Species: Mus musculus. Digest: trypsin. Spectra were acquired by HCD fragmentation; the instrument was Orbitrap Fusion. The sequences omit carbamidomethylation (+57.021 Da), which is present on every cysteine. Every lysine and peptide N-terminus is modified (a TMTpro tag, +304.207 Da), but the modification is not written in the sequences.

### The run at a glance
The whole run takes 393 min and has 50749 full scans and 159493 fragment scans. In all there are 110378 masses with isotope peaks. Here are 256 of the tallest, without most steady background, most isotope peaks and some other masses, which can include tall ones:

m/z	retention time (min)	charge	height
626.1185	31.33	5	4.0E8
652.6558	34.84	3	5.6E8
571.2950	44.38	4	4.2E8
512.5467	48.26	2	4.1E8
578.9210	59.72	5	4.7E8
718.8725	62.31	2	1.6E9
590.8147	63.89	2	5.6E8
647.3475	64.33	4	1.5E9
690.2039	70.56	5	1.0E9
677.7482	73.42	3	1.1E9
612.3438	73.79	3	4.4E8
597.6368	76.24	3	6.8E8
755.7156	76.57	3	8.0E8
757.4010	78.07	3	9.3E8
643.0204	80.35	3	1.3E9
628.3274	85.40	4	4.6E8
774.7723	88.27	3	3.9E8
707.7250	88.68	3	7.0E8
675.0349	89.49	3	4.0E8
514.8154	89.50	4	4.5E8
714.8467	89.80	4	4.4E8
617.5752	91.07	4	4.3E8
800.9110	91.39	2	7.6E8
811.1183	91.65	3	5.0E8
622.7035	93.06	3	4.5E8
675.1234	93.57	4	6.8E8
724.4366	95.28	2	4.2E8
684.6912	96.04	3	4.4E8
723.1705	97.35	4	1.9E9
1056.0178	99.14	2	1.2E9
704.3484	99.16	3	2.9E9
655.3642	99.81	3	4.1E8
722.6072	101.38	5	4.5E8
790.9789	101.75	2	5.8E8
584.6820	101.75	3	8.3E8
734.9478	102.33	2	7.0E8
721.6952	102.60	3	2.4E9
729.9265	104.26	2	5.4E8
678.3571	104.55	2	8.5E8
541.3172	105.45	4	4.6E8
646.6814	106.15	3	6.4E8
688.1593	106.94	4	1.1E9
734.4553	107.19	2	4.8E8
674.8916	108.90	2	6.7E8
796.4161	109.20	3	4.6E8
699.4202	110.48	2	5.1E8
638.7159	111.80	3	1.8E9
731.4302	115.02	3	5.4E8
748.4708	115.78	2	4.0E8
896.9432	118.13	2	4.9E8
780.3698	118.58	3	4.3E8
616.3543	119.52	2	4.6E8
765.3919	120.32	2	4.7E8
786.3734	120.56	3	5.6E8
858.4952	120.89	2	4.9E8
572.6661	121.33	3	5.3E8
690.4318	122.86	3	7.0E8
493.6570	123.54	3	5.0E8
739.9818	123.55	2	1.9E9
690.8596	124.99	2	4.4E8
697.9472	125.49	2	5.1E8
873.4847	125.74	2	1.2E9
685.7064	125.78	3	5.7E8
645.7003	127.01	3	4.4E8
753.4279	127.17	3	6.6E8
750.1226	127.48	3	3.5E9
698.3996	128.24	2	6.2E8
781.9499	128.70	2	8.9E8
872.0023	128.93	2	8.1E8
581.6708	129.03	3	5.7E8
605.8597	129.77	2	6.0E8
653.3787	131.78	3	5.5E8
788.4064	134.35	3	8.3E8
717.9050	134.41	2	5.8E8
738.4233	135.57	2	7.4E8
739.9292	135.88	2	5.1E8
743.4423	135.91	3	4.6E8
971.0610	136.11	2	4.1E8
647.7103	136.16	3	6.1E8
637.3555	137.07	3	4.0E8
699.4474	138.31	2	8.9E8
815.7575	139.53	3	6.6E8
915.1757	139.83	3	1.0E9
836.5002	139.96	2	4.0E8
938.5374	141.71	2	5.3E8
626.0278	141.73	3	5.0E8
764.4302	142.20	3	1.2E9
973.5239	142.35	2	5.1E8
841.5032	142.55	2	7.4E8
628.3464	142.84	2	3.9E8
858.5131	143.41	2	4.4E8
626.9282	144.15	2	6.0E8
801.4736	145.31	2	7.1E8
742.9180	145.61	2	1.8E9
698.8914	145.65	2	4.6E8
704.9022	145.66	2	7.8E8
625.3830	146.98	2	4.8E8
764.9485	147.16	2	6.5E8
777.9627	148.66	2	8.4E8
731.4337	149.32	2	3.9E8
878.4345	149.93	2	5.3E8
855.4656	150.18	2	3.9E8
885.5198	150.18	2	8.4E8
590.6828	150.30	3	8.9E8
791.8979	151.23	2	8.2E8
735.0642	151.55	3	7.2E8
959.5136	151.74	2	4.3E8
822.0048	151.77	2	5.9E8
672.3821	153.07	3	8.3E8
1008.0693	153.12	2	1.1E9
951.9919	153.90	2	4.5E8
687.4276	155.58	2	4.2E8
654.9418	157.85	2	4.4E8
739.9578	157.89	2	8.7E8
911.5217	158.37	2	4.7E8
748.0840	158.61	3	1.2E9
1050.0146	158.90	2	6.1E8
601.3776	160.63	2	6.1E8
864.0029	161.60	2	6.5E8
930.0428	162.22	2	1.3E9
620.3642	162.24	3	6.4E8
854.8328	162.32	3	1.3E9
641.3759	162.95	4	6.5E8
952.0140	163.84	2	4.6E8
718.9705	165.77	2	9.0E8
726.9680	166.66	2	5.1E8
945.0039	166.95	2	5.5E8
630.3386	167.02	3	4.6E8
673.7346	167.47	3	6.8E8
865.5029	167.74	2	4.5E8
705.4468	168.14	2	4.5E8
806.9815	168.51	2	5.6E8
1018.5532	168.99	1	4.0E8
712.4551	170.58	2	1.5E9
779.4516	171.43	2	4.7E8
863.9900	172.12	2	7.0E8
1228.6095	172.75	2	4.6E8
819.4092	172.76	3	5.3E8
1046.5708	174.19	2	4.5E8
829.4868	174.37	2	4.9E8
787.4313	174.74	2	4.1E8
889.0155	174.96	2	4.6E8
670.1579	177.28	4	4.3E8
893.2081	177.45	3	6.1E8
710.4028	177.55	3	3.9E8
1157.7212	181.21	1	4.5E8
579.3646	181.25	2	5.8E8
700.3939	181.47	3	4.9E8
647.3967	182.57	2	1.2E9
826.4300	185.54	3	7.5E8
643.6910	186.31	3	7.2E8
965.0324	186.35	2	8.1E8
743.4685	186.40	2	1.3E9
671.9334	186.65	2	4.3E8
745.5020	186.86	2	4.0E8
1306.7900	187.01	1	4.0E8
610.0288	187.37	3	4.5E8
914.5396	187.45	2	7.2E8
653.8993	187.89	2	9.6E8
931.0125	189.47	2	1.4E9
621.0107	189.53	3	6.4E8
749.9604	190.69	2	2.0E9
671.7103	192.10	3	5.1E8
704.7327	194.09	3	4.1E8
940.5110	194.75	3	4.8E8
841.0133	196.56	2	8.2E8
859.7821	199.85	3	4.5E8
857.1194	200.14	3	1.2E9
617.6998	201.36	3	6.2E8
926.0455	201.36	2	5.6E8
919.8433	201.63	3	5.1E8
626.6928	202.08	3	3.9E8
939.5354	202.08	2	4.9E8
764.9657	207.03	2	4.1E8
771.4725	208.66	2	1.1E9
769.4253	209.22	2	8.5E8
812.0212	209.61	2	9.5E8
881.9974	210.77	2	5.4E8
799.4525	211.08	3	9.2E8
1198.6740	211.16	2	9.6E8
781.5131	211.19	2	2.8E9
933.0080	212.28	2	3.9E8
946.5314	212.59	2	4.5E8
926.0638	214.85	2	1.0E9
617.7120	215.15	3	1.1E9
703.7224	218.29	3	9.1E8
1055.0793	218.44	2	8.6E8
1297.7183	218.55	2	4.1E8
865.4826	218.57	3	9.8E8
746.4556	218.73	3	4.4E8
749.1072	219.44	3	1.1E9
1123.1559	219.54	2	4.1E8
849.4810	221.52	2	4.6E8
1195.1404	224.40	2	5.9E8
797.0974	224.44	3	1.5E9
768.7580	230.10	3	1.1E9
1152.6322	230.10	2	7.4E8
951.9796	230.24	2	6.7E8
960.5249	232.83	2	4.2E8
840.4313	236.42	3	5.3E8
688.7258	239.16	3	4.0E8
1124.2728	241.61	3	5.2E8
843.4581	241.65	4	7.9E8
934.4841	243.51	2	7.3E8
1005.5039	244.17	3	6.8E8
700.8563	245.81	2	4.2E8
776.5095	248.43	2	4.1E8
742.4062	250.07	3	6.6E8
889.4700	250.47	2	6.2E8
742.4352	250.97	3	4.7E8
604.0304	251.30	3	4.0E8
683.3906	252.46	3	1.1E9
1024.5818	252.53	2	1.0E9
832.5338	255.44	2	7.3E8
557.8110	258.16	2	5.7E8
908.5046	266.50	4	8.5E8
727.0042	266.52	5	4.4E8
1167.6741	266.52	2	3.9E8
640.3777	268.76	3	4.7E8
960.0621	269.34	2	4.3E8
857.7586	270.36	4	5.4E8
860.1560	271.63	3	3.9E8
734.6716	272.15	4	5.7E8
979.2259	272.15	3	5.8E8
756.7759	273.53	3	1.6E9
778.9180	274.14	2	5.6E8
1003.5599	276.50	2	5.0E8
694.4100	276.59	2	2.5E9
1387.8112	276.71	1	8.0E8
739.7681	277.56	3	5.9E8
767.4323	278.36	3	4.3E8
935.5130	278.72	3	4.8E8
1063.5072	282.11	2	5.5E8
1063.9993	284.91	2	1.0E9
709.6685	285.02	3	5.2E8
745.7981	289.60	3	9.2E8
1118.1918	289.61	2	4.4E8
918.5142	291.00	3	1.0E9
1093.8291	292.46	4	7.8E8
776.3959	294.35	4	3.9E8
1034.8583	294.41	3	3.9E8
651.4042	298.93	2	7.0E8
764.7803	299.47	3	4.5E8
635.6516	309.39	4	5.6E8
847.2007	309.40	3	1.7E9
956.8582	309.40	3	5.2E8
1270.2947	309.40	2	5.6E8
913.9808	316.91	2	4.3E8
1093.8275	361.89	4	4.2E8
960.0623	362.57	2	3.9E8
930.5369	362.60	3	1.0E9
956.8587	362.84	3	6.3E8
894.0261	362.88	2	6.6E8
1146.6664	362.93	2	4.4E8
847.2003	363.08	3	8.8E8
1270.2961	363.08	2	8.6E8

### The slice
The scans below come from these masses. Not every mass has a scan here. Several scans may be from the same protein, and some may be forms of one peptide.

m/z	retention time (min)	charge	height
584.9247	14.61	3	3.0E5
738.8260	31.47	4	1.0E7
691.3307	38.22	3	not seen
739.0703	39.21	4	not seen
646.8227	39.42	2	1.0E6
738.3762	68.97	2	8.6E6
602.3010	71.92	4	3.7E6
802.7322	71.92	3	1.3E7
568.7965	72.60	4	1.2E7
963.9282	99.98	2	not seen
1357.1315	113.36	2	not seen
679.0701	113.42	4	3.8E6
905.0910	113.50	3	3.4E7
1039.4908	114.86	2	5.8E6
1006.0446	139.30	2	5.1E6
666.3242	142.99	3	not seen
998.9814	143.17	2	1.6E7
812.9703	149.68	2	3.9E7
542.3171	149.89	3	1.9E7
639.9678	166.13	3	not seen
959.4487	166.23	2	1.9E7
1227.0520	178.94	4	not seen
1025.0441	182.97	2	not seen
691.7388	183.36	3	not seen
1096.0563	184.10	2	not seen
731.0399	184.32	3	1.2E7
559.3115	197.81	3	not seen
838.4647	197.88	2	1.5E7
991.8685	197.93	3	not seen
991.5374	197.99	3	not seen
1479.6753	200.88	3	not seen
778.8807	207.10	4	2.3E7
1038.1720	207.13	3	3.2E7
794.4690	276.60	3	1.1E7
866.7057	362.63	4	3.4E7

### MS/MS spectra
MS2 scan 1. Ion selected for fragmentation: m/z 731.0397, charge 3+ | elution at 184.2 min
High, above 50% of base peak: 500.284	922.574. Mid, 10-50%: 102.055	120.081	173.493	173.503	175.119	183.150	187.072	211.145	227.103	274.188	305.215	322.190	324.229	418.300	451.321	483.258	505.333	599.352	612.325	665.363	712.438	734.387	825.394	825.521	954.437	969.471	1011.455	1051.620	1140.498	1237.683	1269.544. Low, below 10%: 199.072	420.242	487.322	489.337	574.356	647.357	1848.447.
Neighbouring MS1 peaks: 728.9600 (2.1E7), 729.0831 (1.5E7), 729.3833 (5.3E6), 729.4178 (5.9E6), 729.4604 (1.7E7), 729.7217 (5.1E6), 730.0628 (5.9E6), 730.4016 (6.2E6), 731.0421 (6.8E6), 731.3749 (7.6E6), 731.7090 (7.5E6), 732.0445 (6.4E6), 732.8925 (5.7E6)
Peptide candidates:
* LSCCEGEEPLIVPEVR (prob. 0.99)
Annotation:
175.119	y(1)
274.188	y(2)
500.284	y(4)
599.352	y(5)
712.438	y(6)
825.521	y(7)
922.574	y(8)
1051.620	y(9)
1237.683	y(11)
418.300	b(1)
505.333	b(2)
665.363	b(3)
825.394	b(4)
954.437	b(5)
1011.455	b(6)
1140.498	b(7)
1269.544	b(8)
483.258	y(4)-NH3
487.322	b(2)-H2O
647.357	b(3)-H2O
183.150	int(PL-CO)
187.072	int(EG)
211.145	int(PL)
227.103	int(EP)
324.229	int(PLI)
102.055	Imm-E
305.215	whole tag

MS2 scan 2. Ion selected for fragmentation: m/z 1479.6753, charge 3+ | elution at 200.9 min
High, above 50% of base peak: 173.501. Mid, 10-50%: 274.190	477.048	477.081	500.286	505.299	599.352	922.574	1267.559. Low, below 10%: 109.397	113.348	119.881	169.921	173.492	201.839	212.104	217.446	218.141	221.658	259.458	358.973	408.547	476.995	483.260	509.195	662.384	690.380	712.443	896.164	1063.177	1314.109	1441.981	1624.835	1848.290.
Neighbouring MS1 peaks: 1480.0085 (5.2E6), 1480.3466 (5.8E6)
Peptide candidates:
* AEGQSCESNPNLGYPCNHVMLSCCEGEEPLIVPEVR as its M+1 isotope (prob. 0.55)
Annotation:
274.190	y(2)
500.286	y(4)
599.352	y(5)
712.443	y(6)
922.574	y(8)
505.299	b(2)
690.380	b(4)
1267.559	b(9)
483.260	y(4)-NH3
662.384	a(4)
509.195	int(PCNH)

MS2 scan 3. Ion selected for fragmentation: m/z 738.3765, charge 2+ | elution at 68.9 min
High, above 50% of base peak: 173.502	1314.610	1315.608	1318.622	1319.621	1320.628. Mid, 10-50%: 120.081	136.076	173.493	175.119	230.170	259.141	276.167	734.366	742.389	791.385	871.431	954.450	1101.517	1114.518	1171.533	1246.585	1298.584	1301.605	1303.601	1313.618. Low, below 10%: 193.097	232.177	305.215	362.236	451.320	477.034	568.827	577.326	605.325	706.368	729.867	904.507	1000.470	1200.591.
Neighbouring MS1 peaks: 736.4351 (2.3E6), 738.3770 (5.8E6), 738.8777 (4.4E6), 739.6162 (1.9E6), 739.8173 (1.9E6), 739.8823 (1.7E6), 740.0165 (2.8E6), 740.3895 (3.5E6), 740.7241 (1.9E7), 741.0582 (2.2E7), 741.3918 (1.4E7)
Peptide candidates:
* GNEEGYFVTR (prob. 0.99)
Annotation:
175.119	y(1)
276.167	y(2)
742.389	y(6)
871.431	y(7)
1000.470	y(8)
1114.518	y(9)
362.236	b(1)
605.325	b(3)
734.366	b(4)
791.385	b(5)
954.450	b(6)
1101.517	b(7)
1200.591	b(8)
259.141	y(2)-NH3
577.326	a(3)
706.368	a(4)
729.867	parent-NH3²⁺
120.081	Imm-F
136.076	Imm-Y
305.215	whole tag

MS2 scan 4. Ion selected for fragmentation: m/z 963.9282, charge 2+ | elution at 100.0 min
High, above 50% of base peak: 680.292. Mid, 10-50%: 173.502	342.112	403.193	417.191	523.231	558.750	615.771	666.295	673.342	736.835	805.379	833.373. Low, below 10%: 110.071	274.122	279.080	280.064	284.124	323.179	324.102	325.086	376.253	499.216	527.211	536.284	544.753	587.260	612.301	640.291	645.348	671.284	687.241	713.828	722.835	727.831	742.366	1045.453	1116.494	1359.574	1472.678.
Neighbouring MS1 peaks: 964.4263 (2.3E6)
Peptide candidates:
* ACHCPDAGGELICY (prob. 0.99)
Annotation:
342.112	y(2)
376.253	b(1)
536.284	b(2)
673.342	b(3)
833.373	b(4)
1045.453	b(6)
1116.494	b(7)
558.750	b(7)²⁺
587.260	b(8)²⁺
615.771	b(9)²⁺
1359.574	b(10)
680.292	b(10)²⁺
736.835	b(11)²⁺
324.102	y(2)-H2O
671.284	b(10)-H2O²⁺
727.831	b(11)-H2O²⁺
645.348	a(3)
805.379	a(4)
274.122	int(IC)
284.124	int(PDA)
527.211	int(PDAGGE)
110.071	Imm-H

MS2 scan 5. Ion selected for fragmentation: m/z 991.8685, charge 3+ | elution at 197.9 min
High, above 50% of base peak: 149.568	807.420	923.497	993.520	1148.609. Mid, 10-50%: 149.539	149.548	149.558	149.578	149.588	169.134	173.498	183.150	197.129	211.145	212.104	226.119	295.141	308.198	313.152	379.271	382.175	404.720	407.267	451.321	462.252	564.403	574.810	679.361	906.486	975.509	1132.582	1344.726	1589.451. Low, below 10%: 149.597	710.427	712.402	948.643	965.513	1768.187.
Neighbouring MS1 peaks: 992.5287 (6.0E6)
Peptide candidates:
* SESAQVSPNTIPLPVPQPNTCK as its M+1 isotope (prob. 0.45)
* SESAQVSPN(deam)TIPLPVPQPNTCK (prob. 0.45)
Deamidation and a 13C precursor both add about 1 Da.
Annotation (top candidate):
451.321	y(1)
712.402	y(3)
923.497	y(5)
462.252	y(5)²⁺
1148.609	y(7)
574.810	y(7)²⁺
1344.726	y(9)
679.361	b(4)
807.420	b(5)
906.486	b(6)
993.520	b(7)
404.720	y(4)-H2O²⁺
975.509	b(7)-H2O
169.134	int(PV-CO)
183.150	int(IP-CO)
197.129	int(PV)
211.145	int(IP)
212.104	int(PN)
226.119	int(PQ)
295.141	int(PNT-H2O)
308.198	int(PLP)
313.152	int(PNT)
407.267	int(PLPV)

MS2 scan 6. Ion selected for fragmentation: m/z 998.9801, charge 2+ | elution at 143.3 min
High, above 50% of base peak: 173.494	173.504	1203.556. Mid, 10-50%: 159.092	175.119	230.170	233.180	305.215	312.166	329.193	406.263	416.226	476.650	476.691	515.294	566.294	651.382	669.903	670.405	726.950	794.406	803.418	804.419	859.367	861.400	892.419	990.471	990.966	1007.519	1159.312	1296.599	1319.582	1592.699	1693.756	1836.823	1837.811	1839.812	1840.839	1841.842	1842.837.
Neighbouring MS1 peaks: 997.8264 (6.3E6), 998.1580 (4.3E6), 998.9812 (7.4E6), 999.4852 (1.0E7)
Peptide candidates:
* TCIDVNECWVSPGR (prob. 0.99)
Annotation:
175.119	y(1)
329.193	y(3)
416.226	y(4)
515.294	y(5)
861.400	y(7)
1203.556	y(10)
406.263	b(1)
566.294	b(2)
794.406	b(4)
1007.519	b(6)
1296.599	b(8)
312.166	y(3)-NH3
651.382	a(3)
990.471	parent-NH3²⁺
159.092	Imm-W
305.215	whole tag
990.966	parent-NH3²⁺ M+1

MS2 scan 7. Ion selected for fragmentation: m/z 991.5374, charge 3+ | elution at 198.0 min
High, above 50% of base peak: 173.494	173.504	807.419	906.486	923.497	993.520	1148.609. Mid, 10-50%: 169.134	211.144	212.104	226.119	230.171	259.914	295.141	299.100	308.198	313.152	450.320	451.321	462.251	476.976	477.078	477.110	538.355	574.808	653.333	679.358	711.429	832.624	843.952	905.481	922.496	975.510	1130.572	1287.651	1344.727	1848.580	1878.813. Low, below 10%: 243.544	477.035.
Peptide candidates:
* SESAQVSPNTIPLPVPQPNTCK (prob. 0.90)
Annotation:
451.321	y(1)
923.497	y(5)
462.251	y(5)²⁺
1148.609	y(7)
574.808	y(7)²⁺
1344.727	y(9)
679.358	b(4)
807.419	b(5)
906.486	b(6)
993.520	b(7)
905.481	y(5)-H2O
975.510	b(7)-H2O
1287.651	b(10)-H2O
211.144	int(IP)
212.104	int(PN)
226.119	int(PQ)
295.141	int(PNT-H2O)
308.198	int(PLP)
313.152	int(PNT)

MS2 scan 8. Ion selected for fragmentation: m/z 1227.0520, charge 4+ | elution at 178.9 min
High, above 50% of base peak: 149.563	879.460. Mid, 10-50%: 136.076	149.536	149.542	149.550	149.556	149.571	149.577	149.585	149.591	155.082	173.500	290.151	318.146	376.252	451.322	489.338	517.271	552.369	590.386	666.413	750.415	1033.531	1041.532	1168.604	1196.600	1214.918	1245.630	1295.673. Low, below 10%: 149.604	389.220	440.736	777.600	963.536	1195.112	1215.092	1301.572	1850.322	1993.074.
Peptide candidates:
* ALTCEPGYVLTDGECTDVDECVTGTHNCQAGFSCQNTK as its M+2 isotope (prob. 0.70)
* ALTCEPGYVLTDGECTDVDECVTGTHN(deam)CQAGFSCQNTK as its M+1 isotope (prob. 0.15)
Deamidation and a 13C precursor both add about 1 Da.
Annotation (top candidate):
451.322	y(1)
552.369	y(2)
666.413	y(3)
1041.532	y(6)
1245.630	y(8)
376.252	b(1)
489.338	b(2)
590.386	b(3)
750.415	b(4)
879.460	b(5)
1033.531	b(7)
1196.600	b(8)
1295.673	b(9)
1168.604	a(8)
155.082	int(PG)
318.146	int(PGY)
136.076	Imm-Y

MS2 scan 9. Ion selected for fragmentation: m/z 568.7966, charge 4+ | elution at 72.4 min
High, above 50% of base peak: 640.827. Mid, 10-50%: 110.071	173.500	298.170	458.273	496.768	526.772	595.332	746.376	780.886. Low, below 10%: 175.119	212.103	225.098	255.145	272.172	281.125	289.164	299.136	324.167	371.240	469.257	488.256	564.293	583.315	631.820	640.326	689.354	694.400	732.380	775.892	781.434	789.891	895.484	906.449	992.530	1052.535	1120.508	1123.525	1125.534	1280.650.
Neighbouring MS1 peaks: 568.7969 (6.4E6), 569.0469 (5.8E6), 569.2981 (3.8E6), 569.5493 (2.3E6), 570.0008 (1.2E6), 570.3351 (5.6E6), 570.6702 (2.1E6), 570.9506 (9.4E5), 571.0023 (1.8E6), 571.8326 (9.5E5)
Peptide candidates:
* FRAEEDIDPNSVHSVPR (prob. 0.99)
Annotation:
175.119	y(1)
272.172	y(2)
371.240	y(3)
458.273	y(4)
595.332	y(5)
298.170	y(5)²⁺
694.400	y(6)
781.434	y(7)
895.484	y(8)
992.530	y(9)
496.768	y(9)²⁺
469.257	b(5)²⁺
1052.535	b(6)
526.772	b(6)²⁺
583.315	b(7)²⁺
1280.650	b(8)
640.827	b(8)²⁺
689.354	b(9)²⁺
746.376	b(10)²⁺
789.891	b(11)²⁺
255.145	y(2)-NH3
289.164	y(5)-H2O²⁺
488.256	y(9)-NH3²⁺
631.820	b(8)-H2O²⁺
780.886	b(11)-H2O²⁺
564.293	parent-H2O⁴⁺
212.103	int(PN)
225.098	int(HS)
281.125	int(PNS-H2O)
299.136	int(PNS)
324.167	int(SVH)
110.071	Imm-H

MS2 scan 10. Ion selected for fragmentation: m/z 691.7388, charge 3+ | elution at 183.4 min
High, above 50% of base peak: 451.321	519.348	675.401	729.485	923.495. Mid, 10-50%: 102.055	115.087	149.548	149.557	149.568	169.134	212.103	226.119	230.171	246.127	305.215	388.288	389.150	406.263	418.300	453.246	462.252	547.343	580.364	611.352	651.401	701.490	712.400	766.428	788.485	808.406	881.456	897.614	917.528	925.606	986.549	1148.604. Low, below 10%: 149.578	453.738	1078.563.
Against scan 7, the neutral mass is about 899.40 Da lighter. Recurring here: scan 7's y(1), y(5), y(5)²⁺ and y(7).
Peptide candidates:
* TIPLPVPQPNTCK (prob. 0.99)
Annotation:
451.321	y(1)
611.352	y(2)
712.400	y(3)
923.495	y(5)
462.252	y(5)²⁺
1148.604	y(7)
406.263	b(1)
519.348	b(2)
729.485	b(4)
925.606	b(6)
453.246	y(5)-H2O²⁺
453.738	y(5)-NH3²⁺
701.490	a(4)
897.614	a(6)
212.103	int(PN)
226.119	int(PQ)
305.215	whole tag

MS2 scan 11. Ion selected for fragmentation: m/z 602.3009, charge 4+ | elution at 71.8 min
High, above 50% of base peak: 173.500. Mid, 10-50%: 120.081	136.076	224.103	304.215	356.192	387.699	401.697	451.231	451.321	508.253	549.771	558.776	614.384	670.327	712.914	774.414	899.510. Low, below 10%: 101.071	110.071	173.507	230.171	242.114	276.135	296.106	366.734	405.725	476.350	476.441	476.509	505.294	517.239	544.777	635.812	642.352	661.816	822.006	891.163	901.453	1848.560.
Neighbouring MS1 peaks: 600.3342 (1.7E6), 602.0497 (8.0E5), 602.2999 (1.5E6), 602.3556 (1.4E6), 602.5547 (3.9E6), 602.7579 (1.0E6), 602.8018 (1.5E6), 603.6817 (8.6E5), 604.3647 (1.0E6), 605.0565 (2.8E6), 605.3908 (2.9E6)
Peptide candidates:
* AEHCVNTPGSFQCYK (prob. 0.99)
Annotation:
451.321	y(1)
614.384	y(2)
774.414	y(3)
505.294	b(2)
642.352	b(3)
401.697	b(4)²⁺
901.453	b(5)
451.231	b(5)²⁺
508.253	b(6)²⁺
558.776	b(7)²⁺
635.812	b(9)²⁺
549.771	b(7)-H2O²⁺
670.327	b(10)-H2O²⁺
224.103	int(PGS-H2O)
242.114	int(PGS)
276.135	int(FQ)
517.239	int(PGSFQ)
101.071	Imm-Q
110.071	Imm-H
120.081	Imm-F
136.076	Imm-Y

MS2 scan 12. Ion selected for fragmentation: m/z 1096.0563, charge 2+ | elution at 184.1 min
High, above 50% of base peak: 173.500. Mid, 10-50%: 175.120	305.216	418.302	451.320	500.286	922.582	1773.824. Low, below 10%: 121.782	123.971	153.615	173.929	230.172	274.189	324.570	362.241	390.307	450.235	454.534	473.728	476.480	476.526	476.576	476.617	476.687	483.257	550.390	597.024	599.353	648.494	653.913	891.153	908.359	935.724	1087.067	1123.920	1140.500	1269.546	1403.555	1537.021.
Same neutral mass as scan 1, at another charge and at about the same time. Recurring here: scan 1's b(1), b(7), b(8), y(1), y(2), y(4), y(5) and y(8).
Peptide candidates:
* LSCCEGEEPLIVPEVR (prob. 0.90)
Annotation:
175.120	y(1)
274.189	y(2)
500.286	y(4)
599.353	y(5)
922.582	y(8)
1773.824	y(15)
418.302	b(1)
1140.500	b(7)
1269.546	b(8)
483.257	y(4)-NH3
390.307	a(1)
1087.067	parent-H2O²⁺
305.216	whole tag

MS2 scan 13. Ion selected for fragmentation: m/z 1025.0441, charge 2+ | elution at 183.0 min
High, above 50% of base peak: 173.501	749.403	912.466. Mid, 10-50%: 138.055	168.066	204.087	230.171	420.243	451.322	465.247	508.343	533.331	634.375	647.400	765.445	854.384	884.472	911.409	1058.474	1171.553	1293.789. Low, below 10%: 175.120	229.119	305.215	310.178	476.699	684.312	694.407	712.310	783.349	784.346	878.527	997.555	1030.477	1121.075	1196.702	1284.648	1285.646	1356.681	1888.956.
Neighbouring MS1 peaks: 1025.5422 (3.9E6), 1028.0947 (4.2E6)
Peptide candidates:
* CSCAAGFLLAADGK (prob. 0.99)
Annotation:
451.322	y(1)
508.343	y(2)
694.407	y(4)
765.445	y(5)
878.527	y(6)
749.403	y(12)²⁺
465.247	b(1)
712.310	b(3)
783.349	b(4)
854.384	b(5)
911.409	b(6)
1058.474	b(7)
1171.553	b(8)
1284.648	b(9)
684.312	a(3)
1030.477	a(7)
305.215	whole tag
1285.646	b(9) M+1

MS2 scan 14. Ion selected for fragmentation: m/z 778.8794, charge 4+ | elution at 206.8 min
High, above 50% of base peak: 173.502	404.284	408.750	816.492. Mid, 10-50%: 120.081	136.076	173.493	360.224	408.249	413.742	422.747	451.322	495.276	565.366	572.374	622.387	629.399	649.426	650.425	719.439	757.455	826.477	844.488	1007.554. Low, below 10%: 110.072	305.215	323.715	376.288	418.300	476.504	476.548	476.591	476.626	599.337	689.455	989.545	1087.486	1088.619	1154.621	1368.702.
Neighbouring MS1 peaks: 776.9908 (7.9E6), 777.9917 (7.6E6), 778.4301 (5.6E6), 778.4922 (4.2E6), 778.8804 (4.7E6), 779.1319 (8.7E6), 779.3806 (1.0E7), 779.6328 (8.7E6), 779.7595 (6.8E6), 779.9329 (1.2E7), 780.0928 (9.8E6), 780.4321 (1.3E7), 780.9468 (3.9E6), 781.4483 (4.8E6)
Peptide candidates:
* VPAGQSYFVDFGSTECSCPPGGGK (prob. 0.99)
Annotation:
451.322	y(1)
565.366	y(3)
622.387	y(4)
719.439	y(5)
360.224	y(5)²⁺
816.492	y(6)
408.750	y(6)²⁺
404.284	b(1)
572.374	b(3)
629.399	b(4)
757.455	b(5)
844.488	b(6)
1007.554	b(7)
1154.621	b(8)
826.477	b(6)-H2O
989.545	b(7)-H2O
376.288	a(1)
120.081	Imm-F
136.076	Imm-Y
305.215	whole tag

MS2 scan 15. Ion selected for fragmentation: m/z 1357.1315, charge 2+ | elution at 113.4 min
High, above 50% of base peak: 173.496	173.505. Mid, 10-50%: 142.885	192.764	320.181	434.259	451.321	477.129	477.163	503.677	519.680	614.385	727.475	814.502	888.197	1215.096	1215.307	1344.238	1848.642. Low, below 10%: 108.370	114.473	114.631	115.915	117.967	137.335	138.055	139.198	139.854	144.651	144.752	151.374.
Peptide candidates:
* EGETCGAEDNDTCGVSLYK (prob. 0.90)
Annotation:
451.321	y(1)
614.385	y(2)
727.475	y(3)
814.502	y(4)
434.259	b(1)

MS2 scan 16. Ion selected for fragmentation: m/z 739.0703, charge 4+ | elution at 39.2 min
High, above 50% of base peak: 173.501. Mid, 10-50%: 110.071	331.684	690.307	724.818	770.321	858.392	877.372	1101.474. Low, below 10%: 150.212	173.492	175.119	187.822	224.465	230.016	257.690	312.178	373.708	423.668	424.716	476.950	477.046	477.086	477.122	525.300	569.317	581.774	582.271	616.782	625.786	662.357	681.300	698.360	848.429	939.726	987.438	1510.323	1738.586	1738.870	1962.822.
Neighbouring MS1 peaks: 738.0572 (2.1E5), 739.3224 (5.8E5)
Peptide candidates:
* GYHAN(deam)EEGSECVDVNECETGVHR (prob. 0.98)
Annotation:
175.119	y(1)
312.178	y(2)
569.317	y(5)
698.360	y(6)
858.392	y(7)
987.438	y(8)
1101.474	y(9)
525.300	b(2)
662.357	b(3)
331.684	b(3)²⁺
848.429	b(5)
424.716	b(5)²⁺
582.271	b(8)²⁺
625.786	b(9)²⁺
690.307	b(10)²⁺
770.321	b(11)²⁺
877.372	b(13)²⁺
616.782	b(9)-H2O²⁺
681.300	b(10)-H2O²⁺
110.071	Imm-H

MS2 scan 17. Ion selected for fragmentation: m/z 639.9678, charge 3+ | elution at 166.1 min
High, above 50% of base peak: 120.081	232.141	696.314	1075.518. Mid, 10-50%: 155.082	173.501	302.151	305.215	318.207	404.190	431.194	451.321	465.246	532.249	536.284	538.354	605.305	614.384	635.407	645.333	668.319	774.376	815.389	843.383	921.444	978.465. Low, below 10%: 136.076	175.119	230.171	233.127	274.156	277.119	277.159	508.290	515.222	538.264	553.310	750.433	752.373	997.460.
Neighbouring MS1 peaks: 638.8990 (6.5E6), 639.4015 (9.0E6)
Peptide candidates:
* CACFPGFELQGDGR (prob. 0.99)
Annotation:
175.119	y(1)
232.141	y(2)
404.190	y(4)
532.249	y(5)
645.333	y(6)
774.376	y(7)
921.444	y(8)
978.465	y(9)
1075.518	y(10)
538.264	y(10)²⁺
465.246	b(1)
536.284	b(2)
696.314	b(3)
843.383	b(4)
997.460	b(6)
515.222	y(5)-NH3
508.290	a(2)
668.319	a(3)
815.389	a(4)
155.082	int(PG)
277.119	int(FE)
302.151	int(FPG)
431.194	int(PGFE)
120.081	Imm-F
305.215	whole tag

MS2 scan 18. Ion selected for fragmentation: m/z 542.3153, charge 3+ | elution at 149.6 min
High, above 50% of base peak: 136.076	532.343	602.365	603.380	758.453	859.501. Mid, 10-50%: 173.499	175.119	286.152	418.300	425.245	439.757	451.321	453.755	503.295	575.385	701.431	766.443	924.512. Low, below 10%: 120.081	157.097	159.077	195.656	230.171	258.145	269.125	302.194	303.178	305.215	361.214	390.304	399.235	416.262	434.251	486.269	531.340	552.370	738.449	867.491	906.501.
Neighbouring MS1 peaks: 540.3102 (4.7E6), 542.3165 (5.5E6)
Peptide candidates:
* LNAYTGVVSLQR (prob. 0.99)
Annotation:
175.119	y(1)
303.178	y(2)
416.262	y(3)
503.295	y(4)
602.365	y(5)
701.431	y(6)
758.453	y(7)
859.501	y(8)
418.300	b(1)
532.343	b(2)
603.380	b(3)
766.443	b(4)
867.491	b(5)
924.512	b(6)
286.152	y(2)-NH3
399.235	y(3)-NH3
486.269	y(4)-NH3
906.501	b(6)-H2O
390.304	a(1)
575.385	a(3)
738.449	a(4)
157.097	int(GV)
159.077	int(TG)
258.145	int(TGV)
136.076	Imm-Y
305.215	whole tag

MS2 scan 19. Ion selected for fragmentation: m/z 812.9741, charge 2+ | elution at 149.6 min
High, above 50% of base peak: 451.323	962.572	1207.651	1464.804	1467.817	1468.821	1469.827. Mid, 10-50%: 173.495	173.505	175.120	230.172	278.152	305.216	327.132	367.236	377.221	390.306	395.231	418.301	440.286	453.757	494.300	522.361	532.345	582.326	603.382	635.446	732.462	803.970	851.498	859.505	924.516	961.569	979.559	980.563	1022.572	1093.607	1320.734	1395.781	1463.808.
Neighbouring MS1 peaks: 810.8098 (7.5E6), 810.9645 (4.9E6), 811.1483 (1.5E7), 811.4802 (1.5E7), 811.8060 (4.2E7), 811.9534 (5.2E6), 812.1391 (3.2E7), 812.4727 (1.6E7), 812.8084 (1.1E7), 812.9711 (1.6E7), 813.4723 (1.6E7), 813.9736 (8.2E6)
The same neutral mass as scan 18, at another charge and at about the same time. The peaks in common include scan 18's b(1), b(2), b(3), b(6), y(1) and y(8).
Peptide candidates:
* LNAYTGVVSLQR (prob. 0.99)
Annotation:
175.120	y(1)
859.505	y(8)
1022.572	y(9)
1093.607	y(10)
1207.651	y(11)
418.301	b(1)
532.345	b(2)
603.382	b(3)
924.516	b(6)
390.306	a(1)
803.970	parent-H2O²⁺
305.216	whole tag

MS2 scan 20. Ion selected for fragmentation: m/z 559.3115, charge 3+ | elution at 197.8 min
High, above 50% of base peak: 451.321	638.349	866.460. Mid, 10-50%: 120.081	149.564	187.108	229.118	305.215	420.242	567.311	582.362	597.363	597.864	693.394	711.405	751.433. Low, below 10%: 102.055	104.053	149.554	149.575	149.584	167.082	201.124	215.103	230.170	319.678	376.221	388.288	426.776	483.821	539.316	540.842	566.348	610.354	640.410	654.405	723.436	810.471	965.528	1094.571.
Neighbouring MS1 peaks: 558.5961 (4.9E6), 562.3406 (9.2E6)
Peptide candidates:
* DFALDVEMK (prob. 0.99)
Annotation:
451.321	y(1)
582.362	y(2)
711.405	y(3)
810.471	y(4)
420.242	b(1)
567.311	b(2)
638.349	b(3)
751.433	b(4)
866.460	b(5)
965.528	b(6)
1094.571	b(7)
693.394	y(3)-H2O
539.316	a(2)
610.354	a(3)
723.436	a(4)
187.108	int(DV-CO)
201.124	int(LD-CO)
215.103	int(DV)
229.118	int(LD)
102.055	Imm-E
104.053	Imm-M
120.081	Imm-F
305.215	whole tag

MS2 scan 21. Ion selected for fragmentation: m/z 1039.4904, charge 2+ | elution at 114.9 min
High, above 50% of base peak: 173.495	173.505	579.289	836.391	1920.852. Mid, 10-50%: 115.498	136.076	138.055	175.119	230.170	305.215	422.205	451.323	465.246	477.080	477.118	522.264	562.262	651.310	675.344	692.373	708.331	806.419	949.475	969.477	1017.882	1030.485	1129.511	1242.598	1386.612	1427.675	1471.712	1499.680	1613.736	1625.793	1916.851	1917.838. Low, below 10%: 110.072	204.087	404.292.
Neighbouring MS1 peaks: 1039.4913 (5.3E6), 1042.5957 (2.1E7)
Peptide candidates:
* CGEGQLCYNLPGSYR (prob. 0.99)
Annotation:
175.119	y(1)
579.289	y(5)
692.373	y(6)
806.419	y(7)
969.477	y(8)
1129.511	y(9)
1242.598	y(10)
1427.675	y(12)
1613.736	y(14)
465.246	b(1)
522.264	b(2)
651.310	b(3)
708.331	b(4)
836.391	b(5)
949.475	b(6)
1386.612	b(9)
562.262	y(5)-NH3
675.344	y(6)-NH3
1030.485	parent-H2O²⁺
136.076	Imm-Y
305.215	whole tag

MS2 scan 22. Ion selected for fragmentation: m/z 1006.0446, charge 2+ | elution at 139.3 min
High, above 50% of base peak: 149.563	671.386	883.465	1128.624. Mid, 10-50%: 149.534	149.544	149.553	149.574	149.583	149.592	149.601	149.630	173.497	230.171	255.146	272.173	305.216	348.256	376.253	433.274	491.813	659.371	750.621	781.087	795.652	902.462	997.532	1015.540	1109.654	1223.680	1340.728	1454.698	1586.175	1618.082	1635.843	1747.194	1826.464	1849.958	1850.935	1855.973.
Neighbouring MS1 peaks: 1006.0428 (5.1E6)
Peptide candidates:
* AGPEENLIPDAQVTPR (prob. 0.99)
Annotation:
272.173	y(2)
671.386	y(6)
883.465	y(8)
1223.680	y(11)
1635.843	y(15)
376.253	b(1)
433.274	b(2)
659.371	b(4)
902.462	b(6)
1015.540	b(7)
1128.624	b(8)
255.146	y(2)-NH3
348.256	a(1)
997.532	parent-NH3²⁺
305.216	whole tag

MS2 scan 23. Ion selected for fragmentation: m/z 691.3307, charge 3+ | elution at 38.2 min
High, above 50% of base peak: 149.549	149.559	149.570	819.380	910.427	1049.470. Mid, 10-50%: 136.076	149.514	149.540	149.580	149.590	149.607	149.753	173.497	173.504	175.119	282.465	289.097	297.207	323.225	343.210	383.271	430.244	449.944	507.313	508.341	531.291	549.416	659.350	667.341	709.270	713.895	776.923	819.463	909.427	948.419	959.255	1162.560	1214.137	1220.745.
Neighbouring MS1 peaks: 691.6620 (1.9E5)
Peptide candidates:
* TTCQDITECQTSPAR (prob. 0.99)
Annotation:
175.119	y(1)
343.210	y(3)
430.244	y(4)
531.291	y(5)
659.350	y(6)
819.380	y(7)
948.419	y(8)
1049.470	y(9)
1162.560	y(10)
507.313	b(2)
667.341	b(3)
910.427	b(5)
289.097	int(CQ)

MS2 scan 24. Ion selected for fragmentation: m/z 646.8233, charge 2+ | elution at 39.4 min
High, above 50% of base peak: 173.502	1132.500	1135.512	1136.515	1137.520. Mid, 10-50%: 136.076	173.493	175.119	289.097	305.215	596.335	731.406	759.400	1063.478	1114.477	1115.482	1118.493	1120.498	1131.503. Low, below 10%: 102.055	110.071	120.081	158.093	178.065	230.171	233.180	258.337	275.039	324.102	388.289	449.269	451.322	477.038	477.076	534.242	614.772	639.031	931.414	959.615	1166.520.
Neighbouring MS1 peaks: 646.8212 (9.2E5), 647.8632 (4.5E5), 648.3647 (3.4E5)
Peptide candidates:
* GSFYCQAR (prob. 0.99)
Annotation:
175.119	y(1)
534.242	y(4)
931.414	y(7)
449.269	b(2)
596.335	b(3)
759.400	b(4)
158.093	y(1)-NH3
731.406	a(4)
120.081	Imm-F
136.076	Imm-Y
305.215	whole tag

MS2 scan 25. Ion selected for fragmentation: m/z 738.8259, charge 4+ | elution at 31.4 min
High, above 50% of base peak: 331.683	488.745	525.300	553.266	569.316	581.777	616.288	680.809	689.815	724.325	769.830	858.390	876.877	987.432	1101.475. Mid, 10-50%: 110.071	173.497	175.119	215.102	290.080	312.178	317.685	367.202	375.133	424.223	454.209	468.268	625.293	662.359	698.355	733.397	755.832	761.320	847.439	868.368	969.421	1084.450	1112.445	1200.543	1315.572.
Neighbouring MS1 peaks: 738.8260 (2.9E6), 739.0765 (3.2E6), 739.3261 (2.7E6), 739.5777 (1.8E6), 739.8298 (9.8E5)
Relative to scan 16, the neutral mass is about 0.98 Da lighter. The peaks in common include scan 16's b(3)²⁺, y(1), y(2), y(5), y(6), y(7), y(8) and y(9). Shifted by that mass, divided by the ion's charge: that scan's b(5) to 847.439, b(5)²⁺ to 424.223, b(8)²⁺ to 581.777, b(9)²⁺ to 625.293, b(10)²⁺ to 689.815.
Peptide candidates:
* GYHANEEGSECVDVNECETGVHR (prob. 0.99)
Annotation:
175.119	y(1)
312.178	y(2)
468.268	y(4)
569.316	y(5)
698.355	y(6)
858.390	y(7)
987.432	y(8)
1101.475	y(9)
1200.543	y(10)
1315.572	y(11)
525.300	b(2)
662.359	b(3)
331.683	b(3)²⁺
733.397	b(4)
367.202	b(4)²⁺
847.439	b(5)
424.223	b(5)²⁺
488.745	b(6)²⁺
553.266	b(7)²⁺
581.777	b(8)²⁺
625.293	b(9)²⁺
689.815	b(10)²⁺
769.830	b(11)²⁺
876.877	b(13)²⁺
969.421	y(8)-H2O
1084.450	y(9)-NH3
616.288	b(9)-H2O²⁺
680.809	b(10)-H2O²⁺
761.320	b(11)-NH3²⁺
868.368	b(13)-NH3²⁺
215.102	int(VD)
290.080	int(EC)
375.133	int(CVD)
110.071	Imm-H

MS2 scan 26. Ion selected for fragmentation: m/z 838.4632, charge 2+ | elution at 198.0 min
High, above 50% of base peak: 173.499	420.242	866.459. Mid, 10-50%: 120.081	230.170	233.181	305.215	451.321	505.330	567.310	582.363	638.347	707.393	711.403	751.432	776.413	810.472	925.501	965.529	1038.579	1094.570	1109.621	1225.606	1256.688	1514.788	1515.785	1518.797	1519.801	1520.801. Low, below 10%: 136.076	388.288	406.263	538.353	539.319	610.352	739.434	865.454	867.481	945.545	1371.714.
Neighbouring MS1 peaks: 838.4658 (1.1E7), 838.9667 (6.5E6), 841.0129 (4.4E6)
Same neutral mass as scan 20, at another charge and at about the same time. Shared peaks include that scan's b(4), b(5), b(6), b(7), y(1), y(2), y(3) and y(4).
Peptide candidates:
* DFALDVEMK (prob. 0.99)
Annotation:
451.321	y(1)
582.363	y(2)
711.403	y(3)
810.472	y(4)
925.501	y(5)
1038.579	y(6)
1109.621	y(7)
1256.688	y(8)
420.242	b(1)
567.310	b(2)
638.347	b(3)
751.432	b(4)
866.459	b(5)
965.529	b(6)
1094.570	b(7)
1225.606	b(8)
539.319	a(2)
610.352	a(3)
120.081	Imm-F
305.215	whole tag

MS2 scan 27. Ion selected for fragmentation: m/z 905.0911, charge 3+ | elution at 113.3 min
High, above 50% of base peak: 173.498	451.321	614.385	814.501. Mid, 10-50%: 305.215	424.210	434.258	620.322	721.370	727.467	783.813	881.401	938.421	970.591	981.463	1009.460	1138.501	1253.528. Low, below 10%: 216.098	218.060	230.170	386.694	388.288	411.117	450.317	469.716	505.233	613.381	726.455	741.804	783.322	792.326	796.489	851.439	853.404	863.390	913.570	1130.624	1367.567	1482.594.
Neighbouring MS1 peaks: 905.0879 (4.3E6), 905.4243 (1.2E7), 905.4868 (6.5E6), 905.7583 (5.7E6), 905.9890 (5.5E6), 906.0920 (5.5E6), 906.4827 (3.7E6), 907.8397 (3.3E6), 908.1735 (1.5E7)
The same neutral mass as scan 15, in a different charge state and at about the same time. The peaks in common include scan 15's b(1), y(1), y(2), y(3) and y(4).
Peptide candidates:
* EGETCGAEDNDTCGVSLYK (prob. 0.99)
Annotation:
451.321	y(1)
614.385	y(2)
727.467	y(3)
814.501	y(4)
913.570	y(5)
970.591	y(6)
1130.624	y(7)
434.258	b(1)
620.322	b(3)
721.370	b(4)
881.401	b(5)
938.421	b(6)
1009.460	b(7)
1138.501	b(8)
1253.528	b(9)
1367.567	b(10)
1482.594	b(11)
796.489	y(4)-H2O
863.390	b(5)-H2O
853.404	a(5)
981.463	a(7)
218.060	int(CG)
305.215	whole tag

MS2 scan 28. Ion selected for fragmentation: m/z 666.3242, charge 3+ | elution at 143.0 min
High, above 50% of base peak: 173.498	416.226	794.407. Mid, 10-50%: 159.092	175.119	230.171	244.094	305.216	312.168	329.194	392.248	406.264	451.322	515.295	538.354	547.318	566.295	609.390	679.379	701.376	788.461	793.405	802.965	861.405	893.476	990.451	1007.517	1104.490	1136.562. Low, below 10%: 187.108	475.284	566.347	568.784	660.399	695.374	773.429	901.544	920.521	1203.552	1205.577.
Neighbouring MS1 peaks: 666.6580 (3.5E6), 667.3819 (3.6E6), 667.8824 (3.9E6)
Same neutral mass as scan 6, in a different charge state and at about the same time. Shared peaks include that scan's b(4), b(6), y(1), y(3), y(4), y(5), y(7) and y(10).
Peptide candidates:
* TCIDVNECWVSPGR (prob. 0.99)
Annotation:
175.119	y(1)
329.194	y(3)
416.226	y(4)
515.295	y(5)
701.376	y(6)
861.405	y(7)
990.451	y(8)
1104.490	y(9)
1203.552	y(10)
406.264	b(1)
566.295	b(2)
679.379	b(3)
794.407	b(4)
893.476	b(5)
1007.517	b(6)
1136.562	b(7)
312.168	y(3)-NH3
187.108	int(VS)
244.094	int(NE)
159.092	Imm-W
305.216	whole tag

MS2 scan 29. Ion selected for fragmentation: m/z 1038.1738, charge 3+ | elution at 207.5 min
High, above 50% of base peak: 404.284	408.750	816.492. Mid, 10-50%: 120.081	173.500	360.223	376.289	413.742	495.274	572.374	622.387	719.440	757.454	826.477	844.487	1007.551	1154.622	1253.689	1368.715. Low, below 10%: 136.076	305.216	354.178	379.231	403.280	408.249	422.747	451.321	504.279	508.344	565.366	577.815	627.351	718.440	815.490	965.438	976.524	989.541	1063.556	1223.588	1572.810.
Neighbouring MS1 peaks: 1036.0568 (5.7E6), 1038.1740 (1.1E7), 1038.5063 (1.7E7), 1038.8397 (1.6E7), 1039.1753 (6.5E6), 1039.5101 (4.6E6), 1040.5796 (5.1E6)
Same neutral mass as scan 14, in a different charge state. Recurring here: scan 14's b(8), y(1), y(3), y(4), y(5), y(5)²⁺, y(6) and y(6)²⁺.
Peptide candidates:
* VPAGQSYFVDFGSTECSCPPGGGK (prob. 0.99)
Annotation:
451.321	y(1)
508.344	y(2)
565.366	y(3)
622.387	y(4)
719.440	y(5)
360.223	y(5)²⁺
816.492	y(6)
408.750	y(6)²⁺
976.524	y(7)
1063.556	y(8)
1223.588	y(9)
404.284	b(1)
572.374	b(3)
757.454	b(5)
844.487	b(6)
1007.551	b(7)
1154.622	b(8)
1253.689	b(9)
1368.715	b(10)
1572.810	b(12)
826.477	b(6)-H2O
989.541	b(7)-H2O
376.289	a(1)
354.178	int(PAGQ)
120.081	Imm-F
136.076	Imm-Y
305.216	whole tag

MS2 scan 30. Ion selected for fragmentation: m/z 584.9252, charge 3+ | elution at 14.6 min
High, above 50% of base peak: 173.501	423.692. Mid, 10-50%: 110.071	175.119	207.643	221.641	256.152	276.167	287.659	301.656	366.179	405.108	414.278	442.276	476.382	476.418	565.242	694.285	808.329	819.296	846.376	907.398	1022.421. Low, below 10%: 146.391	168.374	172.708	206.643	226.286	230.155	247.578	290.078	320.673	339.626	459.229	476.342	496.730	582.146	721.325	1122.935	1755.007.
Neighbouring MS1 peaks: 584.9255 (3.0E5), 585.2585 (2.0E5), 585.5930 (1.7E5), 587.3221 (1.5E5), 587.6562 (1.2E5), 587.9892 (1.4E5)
Peptide candidates:
* HCEDVNECETR (prob. 0.99)
Annotation:
175.119	y(1)
276.167	y(2)
565.242	y(4)
694.285	y(5)
808.329	y(6)
907.398	y(7)
1022.421	y(8)
442.276	b(1)
221.641	b(1)²⁺
301.656	b(2)²⁺
366.179	b(3)²⁺
846.376	b(4)
423.692	b(4)²⁺
414.278	a(1)
405.108	int(CED)
110.071	Imm-H

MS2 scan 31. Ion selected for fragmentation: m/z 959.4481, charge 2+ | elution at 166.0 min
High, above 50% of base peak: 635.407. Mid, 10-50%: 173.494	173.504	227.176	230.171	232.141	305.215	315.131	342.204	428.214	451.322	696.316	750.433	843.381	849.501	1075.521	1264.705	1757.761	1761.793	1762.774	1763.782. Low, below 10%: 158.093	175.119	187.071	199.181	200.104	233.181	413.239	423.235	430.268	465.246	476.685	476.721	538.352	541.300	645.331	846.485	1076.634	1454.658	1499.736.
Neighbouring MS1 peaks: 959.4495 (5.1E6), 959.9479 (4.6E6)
Same neutral mass as scan 17, in a different charge state and at about the same time. The peaks in common include that scan's b(1), b(3), b(4), y(1), y(2), y(6) and y(10).
Peptide candidates:
* CACFPGFELQGDGR (prob. 0.90)
Annotation:
175.119	y(1)
232.141	y(2)
645.331	y(6)
1075.521	y(10)
465.246	b(1)
696.316	b(3)
843.381	b(4)
158.093	y(1)-NH3
428.214	int(ELQG)
305.215	whole tag

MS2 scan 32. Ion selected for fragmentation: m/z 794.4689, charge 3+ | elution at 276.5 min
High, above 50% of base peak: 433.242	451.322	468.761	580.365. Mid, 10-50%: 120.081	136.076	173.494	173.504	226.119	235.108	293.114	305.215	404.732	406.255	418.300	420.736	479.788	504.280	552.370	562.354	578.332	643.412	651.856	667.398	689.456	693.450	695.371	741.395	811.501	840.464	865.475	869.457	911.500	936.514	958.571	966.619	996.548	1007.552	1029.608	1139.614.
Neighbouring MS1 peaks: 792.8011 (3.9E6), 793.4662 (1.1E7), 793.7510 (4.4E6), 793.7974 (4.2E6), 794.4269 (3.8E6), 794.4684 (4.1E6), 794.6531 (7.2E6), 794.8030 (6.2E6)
Peptide candidates:
* IGPAPAFAGDTISLTITK (prob. 0.90)
Annotation:
451.322	y(1)
552.370	y(2)
966.619	y(6)
418.300	b(1)
643.412	b(4)
811.501	b(6)
958.571	b(7)
1029.608	b(8)
226.119	int(GPA)
120.081	Imm-F
305.215	whole tag
Likely also present: FQDLGAAYEVLSDSEK [z=3] - y(2) 580.365, y(3) 667.398, b(3) 695.371, b(5) 865.475, y(5) 869.457, b(6) 936.514, b(7) 1007.552

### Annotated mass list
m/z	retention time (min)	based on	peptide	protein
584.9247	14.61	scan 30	HCEDVNECETR	Fbln2
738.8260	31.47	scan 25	GYHANEEGSECVDVNECETGVHR	Fbln2
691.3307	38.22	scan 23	TTCQDITECQTSPAR	Fbln2
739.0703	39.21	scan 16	GYHAN(deam)EEGSECVDVNECETGVHR	Fbln2
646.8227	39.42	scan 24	GSFYCQAR	Fbln2
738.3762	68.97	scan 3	GNEEGYFVTR	Fbln2
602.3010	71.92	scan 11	AEHCVNTPGSFQCYK	Fbln2
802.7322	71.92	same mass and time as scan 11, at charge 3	AEHCVNTPGSFQCYK	Fbln2
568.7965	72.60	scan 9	FRAEEDIDPNSVHSVPR	Fbln2
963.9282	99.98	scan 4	ACHCPDAGGELICY	Fbln2
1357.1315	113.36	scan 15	EGETCGAEDNDTCGVSLYK	Fbln2
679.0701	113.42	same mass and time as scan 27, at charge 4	EGETCGAEDNDTCGVSLYK	Fbln2
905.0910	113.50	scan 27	EGETCGAEDNDTCGVSLYK	Fbln2
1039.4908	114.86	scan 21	CGEGQLCYNLPGSYR	Fbln2
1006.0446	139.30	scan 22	AGPEENLIPDAQVTPR	Fbln2
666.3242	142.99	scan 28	TCIDVNECWVSPGR	Fbln2
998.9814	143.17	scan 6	TCIDVNECWVSPGR	Fbln2
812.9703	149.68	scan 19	LNAYTGVVSLQR	Fbln2
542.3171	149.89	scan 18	LNAYTGVVSLQR	Fbln2
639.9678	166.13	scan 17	CACFPGFELQGDGR	Fbln2
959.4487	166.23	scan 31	CACFPGFELQGDGR	Fbln2
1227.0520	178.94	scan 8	ALTCEPGYVLTDGECTDVDECVTGTHNCQAGFSCQNTK as its M+2 isotope (uncertain)	Fbln2
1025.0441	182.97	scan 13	CSCAAGFLLAADGK	Fbln2
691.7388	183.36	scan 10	TIPLPVPQPNTCK	Fbln2
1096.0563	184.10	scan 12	LSCCEGEEPLIVPEVR	Fbln2
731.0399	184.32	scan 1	LSCCEGEEPLIVPEVR	Fbln2
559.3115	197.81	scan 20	DFALDVEMK	Fbln2
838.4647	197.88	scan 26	DFALDVEMK	Fbln2
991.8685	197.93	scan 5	SESAQVSPNTIPLPVPQPNTCK as its M+1 isotope (uncertain)	Fbln2
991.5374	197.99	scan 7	SESAQVSPNTIPLPVPQPNTCK	Fbln2
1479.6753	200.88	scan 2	AEGQSCESNPNLGYPCNHVMLSCCEGEEPLIVPEVR as its M+1 isotope (uncertain)	Fbln2, if the peptide is right
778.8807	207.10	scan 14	VPAGQSYFVDFGSTECSCPPGGGK	Fbln2
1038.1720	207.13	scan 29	VPAGQSYFVDFGSTECSCPPGGGK	Fbln2
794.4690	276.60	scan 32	IGPAPAFAGDTISLTITK	Fbln2
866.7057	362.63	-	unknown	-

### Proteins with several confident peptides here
- Scans 1, 3, 4, 5, 6, 7, 8, 9, 10, 11, 12, 13, 14, 15, 16, 17, 18, 19, 20, 21, 22, 23, 24, 25, 26, 27, 28, 29, 30, 31 and 32: 22 peptides of Fibulin-2 (Fbln2, P37889). These scans cover residues 82-105, 158-171, 320-335, 405-421, 488-506, 540-555, 619-632, 653-674, 770-830, 883-920, 935-948, 963-987, 1108-1122, 1143-1170, 1172-1183 and 1190-1198 of its 1221 residues. Scan 2 may belong here too.